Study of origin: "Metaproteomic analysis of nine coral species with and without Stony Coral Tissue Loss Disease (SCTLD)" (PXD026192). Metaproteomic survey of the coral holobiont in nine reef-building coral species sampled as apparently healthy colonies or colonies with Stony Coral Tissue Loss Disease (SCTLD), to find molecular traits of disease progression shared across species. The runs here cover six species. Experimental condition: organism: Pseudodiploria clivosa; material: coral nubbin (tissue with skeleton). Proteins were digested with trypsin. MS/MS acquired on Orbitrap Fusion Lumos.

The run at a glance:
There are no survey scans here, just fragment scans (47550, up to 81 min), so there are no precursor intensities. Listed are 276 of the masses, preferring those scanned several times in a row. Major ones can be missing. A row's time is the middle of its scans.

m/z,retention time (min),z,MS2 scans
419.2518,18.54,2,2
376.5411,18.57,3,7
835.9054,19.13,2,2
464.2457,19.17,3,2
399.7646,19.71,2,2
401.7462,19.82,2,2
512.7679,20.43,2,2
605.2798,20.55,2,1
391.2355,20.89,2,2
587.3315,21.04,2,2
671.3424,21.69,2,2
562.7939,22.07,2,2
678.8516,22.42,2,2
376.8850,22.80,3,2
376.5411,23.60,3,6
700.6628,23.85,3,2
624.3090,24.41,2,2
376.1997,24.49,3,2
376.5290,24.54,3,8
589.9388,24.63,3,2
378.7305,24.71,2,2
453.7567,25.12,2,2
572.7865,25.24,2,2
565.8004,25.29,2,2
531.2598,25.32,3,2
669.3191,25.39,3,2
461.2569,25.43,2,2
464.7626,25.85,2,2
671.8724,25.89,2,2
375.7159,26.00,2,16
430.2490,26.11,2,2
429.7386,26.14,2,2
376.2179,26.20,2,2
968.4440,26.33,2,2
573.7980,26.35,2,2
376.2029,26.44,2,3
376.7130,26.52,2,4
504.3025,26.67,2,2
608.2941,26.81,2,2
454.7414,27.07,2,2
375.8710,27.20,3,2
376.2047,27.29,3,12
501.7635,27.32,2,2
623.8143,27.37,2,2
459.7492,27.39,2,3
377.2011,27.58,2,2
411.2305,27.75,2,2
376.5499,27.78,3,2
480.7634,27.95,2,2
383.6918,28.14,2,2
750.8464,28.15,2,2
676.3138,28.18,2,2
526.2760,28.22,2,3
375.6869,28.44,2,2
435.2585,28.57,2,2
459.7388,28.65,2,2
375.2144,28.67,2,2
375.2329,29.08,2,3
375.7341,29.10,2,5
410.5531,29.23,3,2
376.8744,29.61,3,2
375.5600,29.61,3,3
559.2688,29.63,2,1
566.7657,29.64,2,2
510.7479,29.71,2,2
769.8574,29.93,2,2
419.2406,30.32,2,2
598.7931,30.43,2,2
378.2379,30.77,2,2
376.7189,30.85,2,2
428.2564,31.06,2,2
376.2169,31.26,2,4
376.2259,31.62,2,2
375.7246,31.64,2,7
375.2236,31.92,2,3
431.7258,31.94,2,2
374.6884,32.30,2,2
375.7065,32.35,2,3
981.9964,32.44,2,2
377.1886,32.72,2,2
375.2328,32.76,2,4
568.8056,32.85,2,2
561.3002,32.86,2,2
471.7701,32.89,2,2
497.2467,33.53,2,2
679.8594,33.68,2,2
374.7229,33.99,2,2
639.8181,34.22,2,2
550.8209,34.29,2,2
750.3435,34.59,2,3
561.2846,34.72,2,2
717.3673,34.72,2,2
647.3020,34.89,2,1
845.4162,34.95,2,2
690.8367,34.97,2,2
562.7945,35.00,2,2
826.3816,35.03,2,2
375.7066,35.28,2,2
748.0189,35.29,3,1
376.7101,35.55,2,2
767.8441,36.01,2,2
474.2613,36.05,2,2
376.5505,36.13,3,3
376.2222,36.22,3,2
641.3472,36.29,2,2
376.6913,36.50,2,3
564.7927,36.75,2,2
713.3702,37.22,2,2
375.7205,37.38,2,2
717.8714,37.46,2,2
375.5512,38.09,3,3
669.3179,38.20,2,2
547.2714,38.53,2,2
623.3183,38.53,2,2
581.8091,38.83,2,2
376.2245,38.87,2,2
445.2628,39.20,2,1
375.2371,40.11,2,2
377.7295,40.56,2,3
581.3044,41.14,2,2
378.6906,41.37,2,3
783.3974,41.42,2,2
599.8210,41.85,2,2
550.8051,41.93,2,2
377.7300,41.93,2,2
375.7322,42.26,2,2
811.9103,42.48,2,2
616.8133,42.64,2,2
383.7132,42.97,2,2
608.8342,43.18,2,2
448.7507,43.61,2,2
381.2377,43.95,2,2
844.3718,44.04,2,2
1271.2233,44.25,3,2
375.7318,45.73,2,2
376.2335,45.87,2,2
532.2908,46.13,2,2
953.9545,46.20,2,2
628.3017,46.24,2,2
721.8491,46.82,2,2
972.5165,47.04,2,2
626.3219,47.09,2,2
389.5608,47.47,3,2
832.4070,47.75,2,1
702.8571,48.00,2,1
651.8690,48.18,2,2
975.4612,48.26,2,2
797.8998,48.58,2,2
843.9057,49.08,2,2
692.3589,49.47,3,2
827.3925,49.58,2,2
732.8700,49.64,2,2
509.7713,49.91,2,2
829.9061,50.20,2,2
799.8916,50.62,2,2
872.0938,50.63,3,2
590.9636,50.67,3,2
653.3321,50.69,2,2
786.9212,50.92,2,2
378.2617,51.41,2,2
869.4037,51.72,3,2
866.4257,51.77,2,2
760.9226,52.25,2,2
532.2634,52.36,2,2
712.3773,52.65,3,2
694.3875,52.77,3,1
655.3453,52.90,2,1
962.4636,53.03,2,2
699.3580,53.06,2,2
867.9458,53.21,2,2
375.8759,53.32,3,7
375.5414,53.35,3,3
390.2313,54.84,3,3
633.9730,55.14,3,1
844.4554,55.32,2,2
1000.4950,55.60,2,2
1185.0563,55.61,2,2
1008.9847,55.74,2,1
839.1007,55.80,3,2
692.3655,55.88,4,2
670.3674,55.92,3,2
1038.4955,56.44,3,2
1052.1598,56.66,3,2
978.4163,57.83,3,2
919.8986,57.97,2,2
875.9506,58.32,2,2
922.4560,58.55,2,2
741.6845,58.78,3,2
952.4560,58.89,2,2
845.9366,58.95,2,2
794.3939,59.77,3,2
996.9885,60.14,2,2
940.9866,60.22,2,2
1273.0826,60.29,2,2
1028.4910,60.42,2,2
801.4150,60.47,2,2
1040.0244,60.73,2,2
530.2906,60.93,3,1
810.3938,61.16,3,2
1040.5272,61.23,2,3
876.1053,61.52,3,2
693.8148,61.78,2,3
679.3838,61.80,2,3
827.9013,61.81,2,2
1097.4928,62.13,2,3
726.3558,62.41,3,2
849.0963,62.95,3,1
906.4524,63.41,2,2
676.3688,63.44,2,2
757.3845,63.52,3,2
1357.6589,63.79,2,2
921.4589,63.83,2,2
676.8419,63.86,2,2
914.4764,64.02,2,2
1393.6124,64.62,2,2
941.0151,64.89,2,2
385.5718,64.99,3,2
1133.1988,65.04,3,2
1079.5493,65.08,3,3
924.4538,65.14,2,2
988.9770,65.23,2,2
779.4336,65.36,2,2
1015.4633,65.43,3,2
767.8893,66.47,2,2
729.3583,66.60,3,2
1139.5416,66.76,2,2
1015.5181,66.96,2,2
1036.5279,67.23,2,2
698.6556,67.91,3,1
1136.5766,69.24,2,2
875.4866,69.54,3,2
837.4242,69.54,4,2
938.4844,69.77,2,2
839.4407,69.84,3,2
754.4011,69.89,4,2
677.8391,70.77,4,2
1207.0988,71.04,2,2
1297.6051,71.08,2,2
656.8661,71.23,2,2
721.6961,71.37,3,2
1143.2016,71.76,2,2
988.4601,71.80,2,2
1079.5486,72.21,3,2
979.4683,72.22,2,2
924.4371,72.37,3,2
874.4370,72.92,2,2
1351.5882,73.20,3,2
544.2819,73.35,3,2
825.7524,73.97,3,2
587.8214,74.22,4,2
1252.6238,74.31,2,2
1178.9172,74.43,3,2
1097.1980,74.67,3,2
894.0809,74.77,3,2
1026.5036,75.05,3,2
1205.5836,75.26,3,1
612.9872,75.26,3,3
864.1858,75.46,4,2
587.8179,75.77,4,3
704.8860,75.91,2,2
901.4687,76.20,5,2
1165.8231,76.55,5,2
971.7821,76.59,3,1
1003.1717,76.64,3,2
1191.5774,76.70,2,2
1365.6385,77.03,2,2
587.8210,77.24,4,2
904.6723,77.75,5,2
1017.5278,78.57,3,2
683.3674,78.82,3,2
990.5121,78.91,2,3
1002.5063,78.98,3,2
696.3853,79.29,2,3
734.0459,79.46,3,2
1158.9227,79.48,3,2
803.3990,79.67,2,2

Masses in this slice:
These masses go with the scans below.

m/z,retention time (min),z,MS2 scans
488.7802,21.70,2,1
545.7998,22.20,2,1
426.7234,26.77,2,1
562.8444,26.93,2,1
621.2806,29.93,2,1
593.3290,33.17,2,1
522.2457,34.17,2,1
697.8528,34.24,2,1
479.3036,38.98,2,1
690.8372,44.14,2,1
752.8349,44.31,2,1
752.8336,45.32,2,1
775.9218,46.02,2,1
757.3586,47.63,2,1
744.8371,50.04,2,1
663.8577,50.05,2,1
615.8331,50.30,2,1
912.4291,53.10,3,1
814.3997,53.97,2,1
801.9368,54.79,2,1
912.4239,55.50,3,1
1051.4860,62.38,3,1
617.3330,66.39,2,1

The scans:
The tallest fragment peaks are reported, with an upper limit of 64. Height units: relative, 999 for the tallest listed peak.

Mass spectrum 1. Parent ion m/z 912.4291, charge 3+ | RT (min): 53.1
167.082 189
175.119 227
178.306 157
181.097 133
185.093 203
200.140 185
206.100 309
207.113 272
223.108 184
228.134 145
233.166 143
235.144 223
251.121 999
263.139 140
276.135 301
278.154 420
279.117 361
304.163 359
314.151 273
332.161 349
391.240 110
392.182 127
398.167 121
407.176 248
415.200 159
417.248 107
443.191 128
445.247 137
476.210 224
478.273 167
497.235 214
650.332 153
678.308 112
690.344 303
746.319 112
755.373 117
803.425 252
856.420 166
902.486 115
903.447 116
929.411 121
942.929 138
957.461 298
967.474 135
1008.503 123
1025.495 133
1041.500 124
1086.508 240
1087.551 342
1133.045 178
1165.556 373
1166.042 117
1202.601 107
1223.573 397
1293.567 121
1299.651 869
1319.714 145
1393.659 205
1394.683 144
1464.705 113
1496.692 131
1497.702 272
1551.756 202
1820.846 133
Identified fragments: y2 +MK = 278.154; y3 +I = 391.240; y4 +S = 478.273; y6 +YN = 755.373; y7 +T = 856.420; y8 +T = 957.461; y9 +E = 1086.508; y10 +H = 1223.573; y12 +GI = 1393.659; y13 +A = 1464.705; y14 +S = 1551.756; y17++ +GM[+15.9949]E = 942.929; b2 +MF = 279.117; b3 +Q = 407.176; y17-CH4SO = 1820.846; a2 = 251.121; int. PSF-H2O = 314.151; int. PSF = 332.161; int. PSFL = 445.247
Rank 1: MFQPSFLGM[+15.9949]ESAGIHETTYNSIMK
Match confidence: 99%

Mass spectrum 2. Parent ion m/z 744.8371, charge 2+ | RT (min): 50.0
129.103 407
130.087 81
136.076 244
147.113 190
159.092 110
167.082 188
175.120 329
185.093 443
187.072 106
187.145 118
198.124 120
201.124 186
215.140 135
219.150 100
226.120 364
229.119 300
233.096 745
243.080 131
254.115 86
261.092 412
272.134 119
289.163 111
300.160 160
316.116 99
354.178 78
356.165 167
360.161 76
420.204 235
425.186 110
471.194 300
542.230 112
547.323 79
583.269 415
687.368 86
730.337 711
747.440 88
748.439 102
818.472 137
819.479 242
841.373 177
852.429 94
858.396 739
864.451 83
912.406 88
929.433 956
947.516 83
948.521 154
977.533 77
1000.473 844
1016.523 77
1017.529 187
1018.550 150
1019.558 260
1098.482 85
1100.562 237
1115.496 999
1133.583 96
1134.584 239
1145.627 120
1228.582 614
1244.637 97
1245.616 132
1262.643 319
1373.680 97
Identified fragments: y1 +R = 175.120; y2 +N = 289.163; y3 +M = 420.204; y4 +Y = 583.269; y5 +F = 730.337; y6 +Q = 858.396; y7 +A = 929.433; y8 +A = 1000.473; y9 +D = 1115.496; y10 +L = 1228.582; b2 +EM = 261.092; y2-NH3 = 272.134; y6-NH3 = 841.373; y7-NH3 = 912.406; b2-H2O = 243.080; b3-H2O = 356.165; b4-H2O = 471.194; b5-H2O = 542.230; a2 = 233.096; int. DA = 187.072; int. LD-CO = 201.124; int. LD = 229.119; int. MLD = 360.161; immonium Y = 136.076
Rank 1: EMLDAAQFYMNR
Match confidence: 99%

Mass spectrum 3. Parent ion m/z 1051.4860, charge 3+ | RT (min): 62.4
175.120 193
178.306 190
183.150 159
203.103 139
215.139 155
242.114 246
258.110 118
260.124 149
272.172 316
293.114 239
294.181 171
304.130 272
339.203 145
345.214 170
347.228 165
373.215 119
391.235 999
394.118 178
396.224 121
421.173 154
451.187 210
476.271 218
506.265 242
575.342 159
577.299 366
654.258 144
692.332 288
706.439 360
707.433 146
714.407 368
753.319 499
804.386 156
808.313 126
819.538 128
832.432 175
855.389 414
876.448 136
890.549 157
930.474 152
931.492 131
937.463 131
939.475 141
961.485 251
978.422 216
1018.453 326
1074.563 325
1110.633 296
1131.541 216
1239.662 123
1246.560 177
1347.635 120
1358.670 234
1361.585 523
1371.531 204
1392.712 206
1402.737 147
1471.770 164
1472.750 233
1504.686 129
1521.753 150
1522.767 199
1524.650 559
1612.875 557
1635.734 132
Identified fragments: y3 +SIK = 347.228; y4 +E = 476.271; y5 +V = 575.342; y7 +EQ = 832.432; y8 +E = 961.485; y9 +L = 1074.563
Rank 1: IADSHGDPQMMDFIEENFLEEQVESIK picked at isotope +1
Match confidence: 55%

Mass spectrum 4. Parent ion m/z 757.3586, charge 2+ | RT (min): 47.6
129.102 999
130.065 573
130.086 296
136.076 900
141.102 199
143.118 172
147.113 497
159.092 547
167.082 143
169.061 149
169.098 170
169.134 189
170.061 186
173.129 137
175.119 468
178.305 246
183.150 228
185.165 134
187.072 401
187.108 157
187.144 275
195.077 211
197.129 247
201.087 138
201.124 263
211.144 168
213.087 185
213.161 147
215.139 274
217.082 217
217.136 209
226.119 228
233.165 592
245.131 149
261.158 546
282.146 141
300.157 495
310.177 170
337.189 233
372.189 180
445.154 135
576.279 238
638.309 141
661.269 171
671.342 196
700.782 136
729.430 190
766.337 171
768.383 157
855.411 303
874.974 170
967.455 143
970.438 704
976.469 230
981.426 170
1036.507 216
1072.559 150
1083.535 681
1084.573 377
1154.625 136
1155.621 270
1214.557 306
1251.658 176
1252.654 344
Identified fragments: y1 +K = 147.113; y2 +Y = 310.177; y6 = 768.383; y7 +S = 855.411; y8 +D = 970.438; y10 +ML = 1214.557; b2 +EG = 187.072; b3 +L = 300.157; y1-H2O = 129.102; y1-NH3 = 130.086; b2-H2O = 169.061; b3-H2O = 282.146; immonium Y = 136.076
Rank 1: EGLMLDSSEELYK
Match confidence: 99%

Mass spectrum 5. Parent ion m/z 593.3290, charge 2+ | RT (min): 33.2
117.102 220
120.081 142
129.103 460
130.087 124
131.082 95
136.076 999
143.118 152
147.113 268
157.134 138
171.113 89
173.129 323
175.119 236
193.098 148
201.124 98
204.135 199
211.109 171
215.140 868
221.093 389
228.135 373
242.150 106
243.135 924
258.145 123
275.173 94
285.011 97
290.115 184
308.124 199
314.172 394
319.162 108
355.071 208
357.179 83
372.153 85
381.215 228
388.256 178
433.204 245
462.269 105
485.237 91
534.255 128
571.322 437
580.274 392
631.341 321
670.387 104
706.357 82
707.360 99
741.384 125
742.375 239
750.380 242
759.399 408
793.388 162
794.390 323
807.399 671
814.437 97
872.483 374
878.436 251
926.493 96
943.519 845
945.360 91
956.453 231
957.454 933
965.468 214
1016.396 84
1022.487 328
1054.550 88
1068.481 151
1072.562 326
Identified fragments: y1 +K = 147.113; y2 +Q = 275.173; y3 +L = 388.256; y5 +DQ = 631.341; y6 +Q = 759.399; y7 +L = 872.483; y8 +A = 943.519; b2 +EL = 243.135; b3 +A = 314.172; y1-H2O = 129.103; y1-NH3 = 130.087; y2-NH3 = 258.145; y6-H2O = 741.384; y6-NH3 = 742.375; y8-NH3 = 926.493; a2 = 215.140; int. LQD = 357.179; int. QDQ = 372.153; int. LQDQ = 485.237
Rank 1: ELALQDQLQK
Match confidence: 75%
Lower-ranked matches: LEALQDQLQK (prob. 25%)
The order of two neighbouring residues is in doubt.

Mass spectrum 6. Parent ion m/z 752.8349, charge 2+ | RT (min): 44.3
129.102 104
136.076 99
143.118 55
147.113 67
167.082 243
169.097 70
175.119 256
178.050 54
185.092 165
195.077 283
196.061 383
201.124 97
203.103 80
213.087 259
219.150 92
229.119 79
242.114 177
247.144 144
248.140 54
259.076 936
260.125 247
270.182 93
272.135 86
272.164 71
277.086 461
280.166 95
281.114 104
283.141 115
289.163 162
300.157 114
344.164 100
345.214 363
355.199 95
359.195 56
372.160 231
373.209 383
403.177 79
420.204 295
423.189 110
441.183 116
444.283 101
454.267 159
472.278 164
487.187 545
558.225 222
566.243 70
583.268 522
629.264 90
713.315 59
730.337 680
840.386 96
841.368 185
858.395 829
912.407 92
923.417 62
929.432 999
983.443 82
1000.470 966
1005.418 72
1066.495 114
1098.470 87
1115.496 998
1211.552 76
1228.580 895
Relative to scan 2, the neutral mass is about 16.00 Da heavier. Shared peaks include scan 2's y3, y4, y5, y6, y7, y8, y9 and y10. Moved by the same mass: that scan's b2 to 277.086.
Identified fragments: y1 +R = 175.119; y2 +N = 289.163; y3 +M = 420.204; y4 +Y = 583.268; y5 +F = 730.337; y6 +Q = 858.395; y7 +A = 929.432; y8 +A = 1000.470; y9 +D = 1115.496; y10 +L = 1228.580; b2 +EM[+15.9949] = 277.086; y2-NH3 = 272.135; y3-NH3 = 403.177; y4-NH3 = 566.243; y5-NH3 = 713.315; y6-NH3 = 841.368; y7-NH3 = 912.407; y8-NH3 = 983.443; y9-NH3 = 1098.470; y10-NH3 = 1211.552; b2-CH4SO = 213.087; b2-H2O = 259.076; b3-H2O = 372.160; b4-H2O = 487.187; b5-H2O = 558.225; b6-H2O = 629.264; int. LD-CO = 201.124; int. LD = 229.119; int. LDA = 300.157; immonium Y = 136.076
Rank 1: EM[+15.9949]LDAAQFYMNR
Match confidence: 99%

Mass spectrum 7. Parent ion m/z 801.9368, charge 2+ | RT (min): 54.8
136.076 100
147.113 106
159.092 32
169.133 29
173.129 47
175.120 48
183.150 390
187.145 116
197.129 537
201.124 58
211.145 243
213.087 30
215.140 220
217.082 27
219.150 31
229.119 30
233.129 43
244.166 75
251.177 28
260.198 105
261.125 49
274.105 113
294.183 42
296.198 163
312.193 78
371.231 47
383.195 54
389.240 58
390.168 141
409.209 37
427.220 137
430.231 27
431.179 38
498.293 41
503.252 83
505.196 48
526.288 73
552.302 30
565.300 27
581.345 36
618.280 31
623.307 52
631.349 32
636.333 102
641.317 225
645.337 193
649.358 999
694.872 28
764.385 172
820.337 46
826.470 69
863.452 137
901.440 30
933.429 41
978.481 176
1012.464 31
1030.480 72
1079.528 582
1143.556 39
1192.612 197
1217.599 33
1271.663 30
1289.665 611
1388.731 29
Identified fragments: y1 +K = 147.113; y2 +L = 260.198; y3 +E = 389.240; y4 +Y = 552.302; y5 +P = 649.358; y6 +D = 764.385; y7 +V = 863.452; y8 +D = 978.481; y9 +T = 1079.528; y10 +L = 1192.612; y11 +P = 1289.665; y11++ = 645.337; y12 +V = 1388.731; y12++ = 694.872; b2 +IT = 215.140; y3-H2O = 371.231; y5-H2O = 631.349; y11-H2O = 1271.663; y11-H2O++ = 636.333; b2-H2O = 197.129; b3-H2O = 296.198; a2 = 187.145; int. TV-CO = 173.129; int. PL-CO = 183.150; int. TV = 201.124; int. PL = 211.145; int. DP = 213.087; int. TD = 217.082; int. PY-CO = 233.129; int. PY = 261.125; int. PLT-H2O = 294.183; int. PLT = 312.193; int. PYE = 390.168; int. PLTD = 427.220; int. TDVD = 431.179; int. PYEL = 503.252; int. DPYE = 505.196; int. PLTDV = 526.288; int. PLTDVD = 641.317; immonium Y = 136.076
Rank 1: ITVPLTDVDPYELK
Match confidence: 99%

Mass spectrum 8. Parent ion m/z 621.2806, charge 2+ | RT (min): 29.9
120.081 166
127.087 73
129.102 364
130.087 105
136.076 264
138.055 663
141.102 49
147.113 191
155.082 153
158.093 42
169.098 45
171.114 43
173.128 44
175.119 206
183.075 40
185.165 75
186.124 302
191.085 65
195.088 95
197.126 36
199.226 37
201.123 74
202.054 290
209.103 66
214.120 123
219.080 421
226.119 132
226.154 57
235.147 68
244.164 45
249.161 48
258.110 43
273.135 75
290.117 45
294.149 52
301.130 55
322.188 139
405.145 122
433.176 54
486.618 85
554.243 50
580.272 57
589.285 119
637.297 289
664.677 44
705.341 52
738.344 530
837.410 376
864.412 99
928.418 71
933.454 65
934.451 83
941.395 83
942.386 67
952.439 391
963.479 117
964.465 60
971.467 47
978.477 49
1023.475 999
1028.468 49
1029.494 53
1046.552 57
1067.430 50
Identified fragments: y1 +R = 175.119; y2 +F = 322.188; y4 +EE = 580.272; y5 +G = 637.297; y6 +T = 738.344; y7 +V = 837.410; y8 +D = 952.439; y9 +A = 1023.475; b2 +AM[+15.9949] = 219.080; b3 +A = 290.117; b4 +D = 405.145; b10 = 1067.430; y1-NH3 = 158.093; b2-CH4SO = 155.082; b3-CH4SO = 226.119; a2 = 191.085; int. VT-CO = 173.128; int. VT = 201.123; int. M[+15.9949]ADV = 433.176; immonium F = 120.081
Rank 1: AM[+15.9949]ADVTGEEFR
Match confidence: 99%

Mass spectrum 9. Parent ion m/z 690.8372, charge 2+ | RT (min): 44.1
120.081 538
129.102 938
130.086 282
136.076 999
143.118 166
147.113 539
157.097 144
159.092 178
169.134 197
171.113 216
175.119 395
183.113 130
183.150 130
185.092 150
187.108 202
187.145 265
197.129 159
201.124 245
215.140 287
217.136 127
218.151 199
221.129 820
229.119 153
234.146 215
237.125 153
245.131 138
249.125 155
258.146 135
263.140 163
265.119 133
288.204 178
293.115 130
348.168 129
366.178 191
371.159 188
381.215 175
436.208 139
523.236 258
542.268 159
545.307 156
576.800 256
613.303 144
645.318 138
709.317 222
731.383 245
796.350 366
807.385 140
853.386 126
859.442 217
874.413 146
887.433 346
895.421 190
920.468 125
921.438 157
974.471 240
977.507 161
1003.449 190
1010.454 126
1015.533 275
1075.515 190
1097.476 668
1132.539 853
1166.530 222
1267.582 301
Identified fragments: y1 +K = 147.113; y2 +S = 234.146; y4 +SD = 436.208; y5 +S = 523.236; y6 +W = 709.317; y7 +S = 796.350; y8 +V = 895.421; y9 +D = 1010.454; y10 +S = 1097.476; y12 +GI = 1267.582; b2 +LG = 171.113; y1-H2O = 129.102; y1-NH3 = 130.086; a2 = 143.118; int. GIS = 258.146; immonium W = 159.092
Rank 1: LGISDVSWSSDSK
Match confidence: 99%

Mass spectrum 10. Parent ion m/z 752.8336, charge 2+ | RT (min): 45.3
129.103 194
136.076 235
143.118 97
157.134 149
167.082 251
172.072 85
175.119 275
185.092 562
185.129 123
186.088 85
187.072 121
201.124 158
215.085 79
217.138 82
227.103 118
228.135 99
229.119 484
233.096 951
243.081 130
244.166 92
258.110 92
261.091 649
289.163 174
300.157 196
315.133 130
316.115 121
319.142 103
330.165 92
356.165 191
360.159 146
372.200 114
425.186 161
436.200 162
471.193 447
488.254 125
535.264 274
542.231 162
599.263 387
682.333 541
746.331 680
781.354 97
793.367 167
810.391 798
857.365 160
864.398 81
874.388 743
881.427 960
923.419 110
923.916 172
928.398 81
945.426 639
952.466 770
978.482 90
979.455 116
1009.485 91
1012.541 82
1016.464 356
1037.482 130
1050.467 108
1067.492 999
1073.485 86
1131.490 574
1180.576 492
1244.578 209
Relative to scan 2, the neutral mass is about 15.99 Da heavier. Recurring here: scan 2's b2, y1 and y2. Moved by the same mass: scan 2's y3 to 436.200, y4 to 599.263, y5 to 746.331, y6 to 874.388, y7 to 945.426.
Identified fragments: y1 +R = 175.119; y2 +N = 289.163; y3 +M[+15.9949] = 436.200; y4 +Y = 599.263; y5 +F = 746.331; y6 +Q = 874.388; y7 +A = 945.426; y8 +A = 1016.464; y9 +D = 1131.490; y10 +L = 1244.578; b2 +EM = 261.091; y3-CH4SO = 372.200; y4-CH4SO = 535.264; y5-CH4SO = 682.333; y6-CH4SO = 810.391; y6-NH3 = 857.365; y7-CH4SO = 881.427; y7-NH3 = 928.398; y8-CH4SO = 952.466; y9-CH4SO = 1067.492; y10-CH4SO = 1180.576; b2-H2O = 243.081; b3-H2O = 356.165; b4-H2O = 471.193; b5-H2O = 542.231; a2 = 233.096; int. DA = 187.072; int. LD-CO = 201.124; int. LD = 229.119; int. DAA = 258.110; int. LDA = 300.157; int. MLD = 360.159; immonium Y = 136.076
Rank 1: EMLDAAQFYM[+15.9949]NR
Match confidence: 99%

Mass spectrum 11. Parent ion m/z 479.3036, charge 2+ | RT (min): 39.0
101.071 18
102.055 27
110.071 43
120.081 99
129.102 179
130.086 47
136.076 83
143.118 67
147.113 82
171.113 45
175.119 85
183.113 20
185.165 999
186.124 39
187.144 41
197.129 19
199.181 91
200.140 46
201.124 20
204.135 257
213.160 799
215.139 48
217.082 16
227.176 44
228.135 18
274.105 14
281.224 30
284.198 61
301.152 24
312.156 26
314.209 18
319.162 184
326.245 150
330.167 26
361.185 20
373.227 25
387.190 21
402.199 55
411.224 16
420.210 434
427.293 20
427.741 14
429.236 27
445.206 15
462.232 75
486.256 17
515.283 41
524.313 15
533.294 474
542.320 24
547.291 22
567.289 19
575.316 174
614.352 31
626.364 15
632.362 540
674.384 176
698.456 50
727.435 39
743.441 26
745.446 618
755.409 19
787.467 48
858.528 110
Identified fragments: y1 +K = 147.113; y2 +G = 204.135; y3 +D = 319.162; y4 +T = 420.210; y5 +L = 533.294; y6 +V = 632.362; y7 +I = 745.446; y7++ = 373.227; y8 +L = 858.528; b2 +VL = 213.160; b3 +I = 326.245; y1-H2O = 129.102; y1-NH3 = 130.086; y2-H2O = 186.124; y3-H2O = 301.152; y4-H2O = 402.199; y5-H2O = 515.283; y6-H2O = 614.352; y7-H2O = 727.435; a2 = 185.165; int. LT-CO = 187.144; int. LT-H2O = 197.129; int. LI-CO = 199.181; int. LT = 215.139; int. TD = 217.082; int. LI = 227.176; int. TDG = 274.105; int. LTD-H2O = 312.156; int. VLT = 314.209; int. LTD = 330.167; int. LTDG = 387.190; int. IVLT = 427.293; int. VLTD = 429.236
Rank 1: VLIVLTDGK
Match confidence: 35%
Lower-ranked matches: VLLVLTDGK (prob. 30%); VLLVITDGK (prob. 30%)
I/L variants: identical fragment masses.

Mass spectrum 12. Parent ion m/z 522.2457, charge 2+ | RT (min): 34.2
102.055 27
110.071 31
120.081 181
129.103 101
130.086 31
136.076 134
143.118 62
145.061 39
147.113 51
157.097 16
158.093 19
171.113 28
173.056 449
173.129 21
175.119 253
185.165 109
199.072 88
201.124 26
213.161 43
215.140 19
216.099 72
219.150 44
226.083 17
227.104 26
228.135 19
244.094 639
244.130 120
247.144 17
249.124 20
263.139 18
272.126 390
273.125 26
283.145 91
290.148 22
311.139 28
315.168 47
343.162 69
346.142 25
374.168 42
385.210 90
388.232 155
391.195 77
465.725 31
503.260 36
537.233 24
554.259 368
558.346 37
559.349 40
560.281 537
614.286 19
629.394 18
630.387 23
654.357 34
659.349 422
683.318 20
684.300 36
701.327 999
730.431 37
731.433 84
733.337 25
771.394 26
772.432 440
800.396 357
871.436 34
Identified fragments: y1 +R = 175.119; y2 +N[+0.9840] = 290.148; y3 +T = 391.195; y4 +Y = 554.259; y5 +F = 701.327; y6 +V = 800.396; y7 +A = 871.436; b2 +DG = 173.056; b3 +A = 244.094; b4 +V = 343.162; y1-NH3 = 158.093; y3-NH3 = 374.168; y4-NH3 = 537.233; y5-H2O = 683.318; y5-NH3 = 684.300; b3-H2O = 226.083; a2 = 145.061; a3 = 216.099; a4 = 315.168; int. AV-CO = 143.118; int. AV = 171.113; int. VF-CO = 219.150; int. GAV = 228.135; int. VF = 247.144; int. FY-CO = 283.145; int. FY = 311.139; immonium F = 120.081; immonium Y = 136.076
Rank 1: DGAVFYTN[+0.9840]R
Match confidence: 99%

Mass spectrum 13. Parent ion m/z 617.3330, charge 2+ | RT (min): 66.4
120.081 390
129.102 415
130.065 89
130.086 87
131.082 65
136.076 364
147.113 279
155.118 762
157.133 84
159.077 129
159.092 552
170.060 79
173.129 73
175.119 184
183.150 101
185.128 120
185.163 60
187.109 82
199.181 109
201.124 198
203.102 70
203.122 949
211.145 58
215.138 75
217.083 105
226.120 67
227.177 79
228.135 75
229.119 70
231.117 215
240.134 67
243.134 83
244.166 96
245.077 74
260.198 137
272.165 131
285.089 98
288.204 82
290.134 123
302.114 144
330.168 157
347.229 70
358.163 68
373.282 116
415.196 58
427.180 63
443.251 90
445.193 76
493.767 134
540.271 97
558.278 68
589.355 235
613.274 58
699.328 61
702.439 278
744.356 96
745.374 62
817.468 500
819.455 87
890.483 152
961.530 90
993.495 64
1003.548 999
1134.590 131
Identified fragments: y1 +K = 147.113; y2 +L = 260.198; y3 +L = 373.282; y5 +SE = 589.355; y6 +L = 702.439; y7 +D = 817.468; y8 +W = 1003.548; y9 +M = 1134.590; b2 +VM = 231.117; y1-H2O = 129.102; y1-NH3 = 130.086; y8-NH3++ = 493.767; a2 = 203.122; int. LS-CO = 173.129; int. LL-CO = 199.181; int. LS = 201.124; int. EL-CO = 215.138; int. SE = 217.083; int. LL = 227.177; int. DL = 229.119; int. EL = 243.134; int. WD = 302.114; int. LSE = 330.168; int. WDL = 415.196; int. LSEL = 443.251; int. DLSE = 445.193; immonium W = 159.092
Rank 1: VMWDLSELLK
Match confidence: 99%

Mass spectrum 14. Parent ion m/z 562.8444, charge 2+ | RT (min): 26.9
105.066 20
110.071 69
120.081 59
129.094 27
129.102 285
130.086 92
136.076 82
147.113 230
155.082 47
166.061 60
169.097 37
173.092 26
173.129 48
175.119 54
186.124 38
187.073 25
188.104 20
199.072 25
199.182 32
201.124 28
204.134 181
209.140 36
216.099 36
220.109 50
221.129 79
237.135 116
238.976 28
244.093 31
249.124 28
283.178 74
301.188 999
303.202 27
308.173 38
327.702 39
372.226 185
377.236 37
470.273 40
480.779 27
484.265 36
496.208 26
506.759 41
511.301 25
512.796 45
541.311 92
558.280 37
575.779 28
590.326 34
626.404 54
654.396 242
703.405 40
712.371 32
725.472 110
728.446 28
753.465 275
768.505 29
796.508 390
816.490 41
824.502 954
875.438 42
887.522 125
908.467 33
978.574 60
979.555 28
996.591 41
Identified fragments: y1 +K = 147.113; y2 +G = 204.134; y3 +P = 301.188; y4 +A = 372.226; b4 = 470.273; b5 +A = 541.311; b6 +I = 654.396; b6++ = 327.702; b7 +V = 753.465; b7++ = 377.236; b8 +A = 824.502; b10 +PG = 978.574; y1-H2O = 129.102; y1-NH3 = 130.086; y2-H2O = 186.124; y3-H2O = 283.178; a6 = 626.404; a7 = 725.472; a8 = 796.508; int. PG = 155.082; int. AP = 169.097
Rank 1: RIAEAIVAPGK
Match confidence: 95%

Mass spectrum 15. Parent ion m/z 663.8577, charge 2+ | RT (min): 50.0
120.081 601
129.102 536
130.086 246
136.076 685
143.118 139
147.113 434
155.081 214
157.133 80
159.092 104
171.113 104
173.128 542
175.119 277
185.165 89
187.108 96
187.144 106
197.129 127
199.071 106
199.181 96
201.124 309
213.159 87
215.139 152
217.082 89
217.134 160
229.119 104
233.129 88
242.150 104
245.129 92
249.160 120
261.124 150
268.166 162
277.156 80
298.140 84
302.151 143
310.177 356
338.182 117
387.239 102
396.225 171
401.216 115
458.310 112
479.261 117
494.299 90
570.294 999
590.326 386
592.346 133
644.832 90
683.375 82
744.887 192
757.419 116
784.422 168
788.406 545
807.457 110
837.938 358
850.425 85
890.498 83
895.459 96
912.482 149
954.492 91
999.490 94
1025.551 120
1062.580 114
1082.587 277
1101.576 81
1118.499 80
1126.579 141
Identified fragments: y1 +K = 147.113; y2 +Y = 310.177; y4 +PY = 570.294; y5 +I = 683.375; y6 +T = 784.422; y7 +Q = 912.482; y8 +L = 1025.551; y9 +G = 1082.587; y10++ +P = 590.326; b2 +FP = 245.129; b3 +G = 302.151; b7 = 757.419; y1-H2O = 129.102; y1-NH3 = 130.086; y7-NH3 = 895.459; a2 = 217.134; int. GL-CO = 143.118; int. PG = 155.081; int. GL = 171.113; int. TI-CO = 187.144; int. TI-H2O = 197.129; int. TI = 215.139; int. PY-CO = 233.129; int. LQ = 242.150; int. PY = 261.124; int. PGL = 268.166; int. PGLQ = 396.225; immonium F = 120.081; immonium Y = 136.076
Rank 1: FPGLQTIPYYK
Match confidence: 99%

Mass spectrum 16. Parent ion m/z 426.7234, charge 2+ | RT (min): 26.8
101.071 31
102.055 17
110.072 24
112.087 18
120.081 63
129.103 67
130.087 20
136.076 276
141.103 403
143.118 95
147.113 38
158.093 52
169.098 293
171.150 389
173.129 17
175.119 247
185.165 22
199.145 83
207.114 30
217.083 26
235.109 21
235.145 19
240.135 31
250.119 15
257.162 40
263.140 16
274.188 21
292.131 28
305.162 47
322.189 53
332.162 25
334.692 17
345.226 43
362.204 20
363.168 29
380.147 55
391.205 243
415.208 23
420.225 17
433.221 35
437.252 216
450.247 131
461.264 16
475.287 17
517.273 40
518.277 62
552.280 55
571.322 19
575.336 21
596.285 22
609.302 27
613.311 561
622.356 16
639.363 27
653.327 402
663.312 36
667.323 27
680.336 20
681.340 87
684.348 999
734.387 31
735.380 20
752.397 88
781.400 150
Identified fragments: y1 +R = 175.119; y2 +F = 322.189; y3 +Q = 450.247; y4 +Y = 613.311; y5 +A = 684.348; y6 +P = 781.400; y6++ = 391.205; b2 +AP = 169.098; b3 +A = 240.135; y1-NH3 = 158.093; y2-NH3 = 305.162; y3-NH3 = 433.221; y4-NH3 = 596.285; y5-NH3 = 667.323; a2 = 141.103; int. AY-CO = 207.114; int. AY = 235.109; int. YQ = 292.131; int. PAY = 332.162; int. AYQ = 363.168; immonium Q = 101.071; immonium R-NH3 = 112.087; immonium F = 120.081; immonium Y = 136.076
Rank 1: APAYQFR
Match confidence: 99%

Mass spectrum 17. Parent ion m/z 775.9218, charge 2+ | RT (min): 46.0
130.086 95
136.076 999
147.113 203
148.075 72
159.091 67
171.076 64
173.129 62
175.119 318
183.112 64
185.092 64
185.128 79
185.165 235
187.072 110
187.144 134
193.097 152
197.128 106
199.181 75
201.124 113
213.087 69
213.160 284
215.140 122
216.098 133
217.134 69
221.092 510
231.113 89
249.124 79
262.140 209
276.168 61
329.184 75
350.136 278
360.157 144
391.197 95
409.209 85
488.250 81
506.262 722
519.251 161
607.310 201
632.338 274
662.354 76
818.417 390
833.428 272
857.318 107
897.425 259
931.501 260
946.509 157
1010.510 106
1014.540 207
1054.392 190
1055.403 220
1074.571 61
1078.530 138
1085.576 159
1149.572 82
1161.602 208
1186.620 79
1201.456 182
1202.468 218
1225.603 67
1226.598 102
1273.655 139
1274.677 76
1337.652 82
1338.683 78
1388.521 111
Identified fragments: y1 +R = 175.119; y8 = 897.425; y9 +I = 1010.510; y11 +SQ = 1225.603; y12 +I = 1338.683; b2 +VL = 213.160; y8-CH4SO = 833.428; y9-CH4SO = 946.509; y10-CH4SO = 1074.571; y11-CH4SO = 1161.602; a2 = 185.165; int. ISQ = 329.184; immonium Y = 136.076; y11 isotope = 1226.598
Rank 1: VLISQIGNAM[+15.9949]GYIR
Match confidence: 60%

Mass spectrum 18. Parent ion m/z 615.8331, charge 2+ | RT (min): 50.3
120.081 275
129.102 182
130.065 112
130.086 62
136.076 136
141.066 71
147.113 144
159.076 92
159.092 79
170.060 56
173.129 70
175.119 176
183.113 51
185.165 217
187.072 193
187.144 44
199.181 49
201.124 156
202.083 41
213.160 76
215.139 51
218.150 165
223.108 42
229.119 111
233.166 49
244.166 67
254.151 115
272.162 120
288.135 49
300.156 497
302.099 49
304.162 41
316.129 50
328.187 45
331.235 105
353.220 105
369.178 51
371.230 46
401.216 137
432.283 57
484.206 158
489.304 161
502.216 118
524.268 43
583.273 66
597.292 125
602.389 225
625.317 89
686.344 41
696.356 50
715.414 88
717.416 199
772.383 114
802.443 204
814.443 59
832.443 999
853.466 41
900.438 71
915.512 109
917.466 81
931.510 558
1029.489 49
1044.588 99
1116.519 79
Identified fragments: y1 +K = 147.113; y2 +A = 218.150; y3 +I = 331.235; y4 +T = 432.283; y5 +G = 489.304; y6 +L = 602.389; y7 +N[+0.9840] = 717.416; y8 +N[+0.9840] = 832.443; y9 +V = 931.510; y10 +L = 1044.588; b2 +AD = 187.072; b3 +L = 300.156; b9 = 900.438; y1-H2O = 129.102; y1-NH3 = 130.086; y2-NH3 = 201.124; a2 = 159.076; a3 = 272.162; int. LV-CO = 185.165; int. TI-CO = 187.144; int. LV = 213.160; int. TI = 215.139; int. DL = 229.119; int. DLV = 328.187
Rank 1: ADLVN[+0.9840]N[+0.9840]LGTIAK
Match confidence: 99%

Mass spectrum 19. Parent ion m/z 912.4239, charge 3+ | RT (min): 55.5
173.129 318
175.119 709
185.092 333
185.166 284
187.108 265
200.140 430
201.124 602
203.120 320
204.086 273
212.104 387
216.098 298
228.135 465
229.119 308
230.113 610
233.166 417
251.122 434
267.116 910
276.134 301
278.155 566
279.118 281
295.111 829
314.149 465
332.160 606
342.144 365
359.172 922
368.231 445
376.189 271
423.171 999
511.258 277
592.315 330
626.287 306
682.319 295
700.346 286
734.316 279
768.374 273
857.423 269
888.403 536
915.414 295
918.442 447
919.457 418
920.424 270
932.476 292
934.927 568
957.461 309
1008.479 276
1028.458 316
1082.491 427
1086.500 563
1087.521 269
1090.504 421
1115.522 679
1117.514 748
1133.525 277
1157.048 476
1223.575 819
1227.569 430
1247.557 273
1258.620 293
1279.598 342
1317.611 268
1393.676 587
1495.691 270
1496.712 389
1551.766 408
The same precursor as scan 1, but 2 min later. A modification may sit on another residue here, which would move the fragments between the two sites. The peaks in common include scan 1's y2, y8, y9, y10, y12 and y14.
Identified fragments: y2 +MK = 278.155; y5 +NSI = 592.315; y8 +TTY = 957.461; y9 +E = 1086.500; y10 +H = 1223.575; y12 +GI = 1393.676; y14 +SA = 1551.766; y17++ +GME = 934.927; y21++ = 1157.048; b2 +M[+15.9949]F = 295.111; b3 +Q = 423.171; b3-CH4SO = 359.172; a2 = 267.116; int. SAG = 216.098; int. PSF-H2O = 314.149; int. PSF = 332.160
Rank 1: M[+15.9949]FQPSFLGMESAGIHETTYNSIMK
Match confidence: 90%

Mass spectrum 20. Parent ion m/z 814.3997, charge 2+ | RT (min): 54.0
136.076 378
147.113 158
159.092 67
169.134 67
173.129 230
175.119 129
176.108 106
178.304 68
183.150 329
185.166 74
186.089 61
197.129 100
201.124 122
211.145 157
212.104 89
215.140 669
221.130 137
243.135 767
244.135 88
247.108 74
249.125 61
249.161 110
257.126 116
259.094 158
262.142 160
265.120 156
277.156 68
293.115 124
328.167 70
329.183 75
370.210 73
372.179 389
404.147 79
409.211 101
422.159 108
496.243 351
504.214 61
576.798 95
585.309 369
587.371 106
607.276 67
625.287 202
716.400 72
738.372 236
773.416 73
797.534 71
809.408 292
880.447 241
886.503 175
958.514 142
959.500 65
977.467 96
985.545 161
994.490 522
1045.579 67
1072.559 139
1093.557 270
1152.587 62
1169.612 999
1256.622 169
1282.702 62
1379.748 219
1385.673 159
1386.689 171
Identified fragments: no assignments
Rank 1: unassigned

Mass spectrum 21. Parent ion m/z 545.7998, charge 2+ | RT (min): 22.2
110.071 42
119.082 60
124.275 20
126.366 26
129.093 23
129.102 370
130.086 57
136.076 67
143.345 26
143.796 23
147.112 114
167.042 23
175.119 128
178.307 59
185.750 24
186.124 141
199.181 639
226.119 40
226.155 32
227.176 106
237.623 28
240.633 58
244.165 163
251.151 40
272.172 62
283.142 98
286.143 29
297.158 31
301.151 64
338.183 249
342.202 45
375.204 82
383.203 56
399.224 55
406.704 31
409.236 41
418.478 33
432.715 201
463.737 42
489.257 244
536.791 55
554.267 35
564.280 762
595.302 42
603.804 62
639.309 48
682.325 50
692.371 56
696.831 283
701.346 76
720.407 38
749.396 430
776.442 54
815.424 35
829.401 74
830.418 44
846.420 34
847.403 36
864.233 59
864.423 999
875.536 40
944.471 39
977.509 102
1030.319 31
Identified fragments: y1 +R = 175.119; y2 +Y = 338.183; y4 +PE = 564.280; y5 +K = 692.371; y6 +G = 749.396; y6++ = 375.204; y7 +D = 864.423; y7++ = 432.715; y8 +I = 977.509; y8++ = 489.257; b2 +II = 227.176; b3 +D = 342.202; b4 +G = 399.224; y7-H2O = 846.420; y7-NH3 = 847.403; a2 = 199.181; parent-H2O++ = 536.791; int. GK = 186.124; int. KP = 226.155; int. IDG = 286.143; int. DGK = 301.151; immonium Y = 136.076
Rank 1: IIDGKPEYR
Match confidence: 95%

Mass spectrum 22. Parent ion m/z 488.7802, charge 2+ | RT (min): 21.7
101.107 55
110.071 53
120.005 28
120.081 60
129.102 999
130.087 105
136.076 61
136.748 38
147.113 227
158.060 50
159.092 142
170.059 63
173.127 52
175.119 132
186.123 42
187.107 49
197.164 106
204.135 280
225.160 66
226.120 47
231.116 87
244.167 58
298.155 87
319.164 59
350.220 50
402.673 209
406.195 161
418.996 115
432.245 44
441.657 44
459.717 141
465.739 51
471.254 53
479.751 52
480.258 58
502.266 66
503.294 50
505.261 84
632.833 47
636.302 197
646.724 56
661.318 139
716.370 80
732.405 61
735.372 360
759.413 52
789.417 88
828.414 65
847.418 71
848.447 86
Identified fragments: y1 +K = 147.113; y2 +G = 204.135; y3 +N[+0.9840] = 319.164; y4 +S = 406.195; y5 +V = 505.261; y6 +M = 636.302; y7 +V = 735.372; y8 +I = 848.447; y1-H2O = 129.102; y1-NH3 = 130.087; y2-H2O = 186.123; y2-NH3 = 187.107; b2-NH3 = 225.160; a1 = 101.107
Rank 1: KIVMVSN[+0.9840]GK
Match confidence: 99%

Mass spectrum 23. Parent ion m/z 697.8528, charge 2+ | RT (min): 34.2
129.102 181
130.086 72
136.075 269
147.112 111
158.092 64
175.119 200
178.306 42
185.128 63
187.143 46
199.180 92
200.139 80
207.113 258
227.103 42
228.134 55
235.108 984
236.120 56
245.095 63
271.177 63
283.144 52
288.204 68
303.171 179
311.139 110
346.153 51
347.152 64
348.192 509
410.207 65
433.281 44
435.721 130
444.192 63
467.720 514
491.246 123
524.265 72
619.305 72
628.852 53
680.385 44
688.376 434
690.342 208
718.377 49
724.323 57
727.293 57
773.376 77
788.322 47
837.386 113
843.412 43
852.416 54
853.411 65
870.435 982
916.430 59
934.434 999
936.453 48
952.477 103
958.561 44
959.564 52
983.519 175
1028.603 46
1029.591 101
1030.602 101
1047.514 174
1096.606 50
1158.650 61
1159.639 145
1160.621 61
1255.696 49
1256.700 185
Identified fragments: y1 +K = 147.112; y4 +SQE = 491.246; y5 +Q = 619.305; y6 +A = 690.342; y7 +M[+15.9949] = 837.386; y8 +P = 934.434; y8++ = 467.720; y9 +L = 1047.514; y9++ = 524.265; b2 +YA = 235.108; b3 +I = 348.192; y1-H2O = 129.102; y1-NH3 = 130.086; y7-CH4SO = 773.376; y8-CH4SO = 870.435; y8-H2O = 916.430; y8-CH4SO++ = 435.721; y9-CH4SO = 983.519; y10-CH4SO = 1096.606; a2 = 207.113; int. AI = 185.128; int. PM[+15.9949] = 245.095; int. PM[+15.9949]AQ = 444.192; immonium Y = 136.075
Rank 1: YAILPM[+15.9949]AQSQEK
Match confidence: 99%

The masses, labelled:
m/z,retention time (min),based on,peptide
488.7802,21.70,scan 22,KIVMVSN[+0.9840]GK
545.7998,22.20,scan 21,IIDGKPEYR
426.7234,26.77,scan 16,APAYQFR
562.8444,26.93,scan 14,RIAEAIVAPGK
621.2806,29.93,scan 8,AM[+15.9949]ADVTGEEFR
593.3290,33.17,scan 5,ELALQDQLQK (uncertain)
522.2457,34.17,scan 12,DGAVFYTN[+0.9840]R
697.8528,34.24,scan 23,YAILPM[+15.9949]AQSQEK
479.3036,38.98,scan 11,VLIVLTDGK (I or L uncertain)
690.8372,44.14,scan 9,LGISDVSWSSDSK
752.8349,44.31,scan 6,EM[+15.9949]LDAAQFYMNR
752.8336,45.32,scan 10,EMLDAAQFYM[+15.9949]NR
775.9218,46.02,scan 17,VLISQIGNAM[+15.9949]GYIR (uncertain)
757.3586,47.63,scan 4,EGLMLDSSEELYK
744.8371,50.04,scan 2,EMLDAAQFYMNR
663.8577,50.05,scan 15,FPGLQTIPYYK
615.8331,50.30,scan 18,ADLVN[+0.9840]N[+0.9840]LGTIAK
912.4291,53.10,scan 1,MFQPSFLGM[+15.9949]ESAGIHETTYNSIMK
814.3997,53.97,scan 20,unlabelled
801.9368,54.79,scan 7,ITVPLTDVDPYELK
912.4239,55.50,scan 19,M[+15.9949]FQPSFLGMESAGIHETTYNSIMK
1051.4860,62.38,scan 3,IADSHGDPQMMDFIEENFLEEQVESIK picked at isotope +1 (uncertain)
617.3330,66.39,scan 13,VMWDLSELLK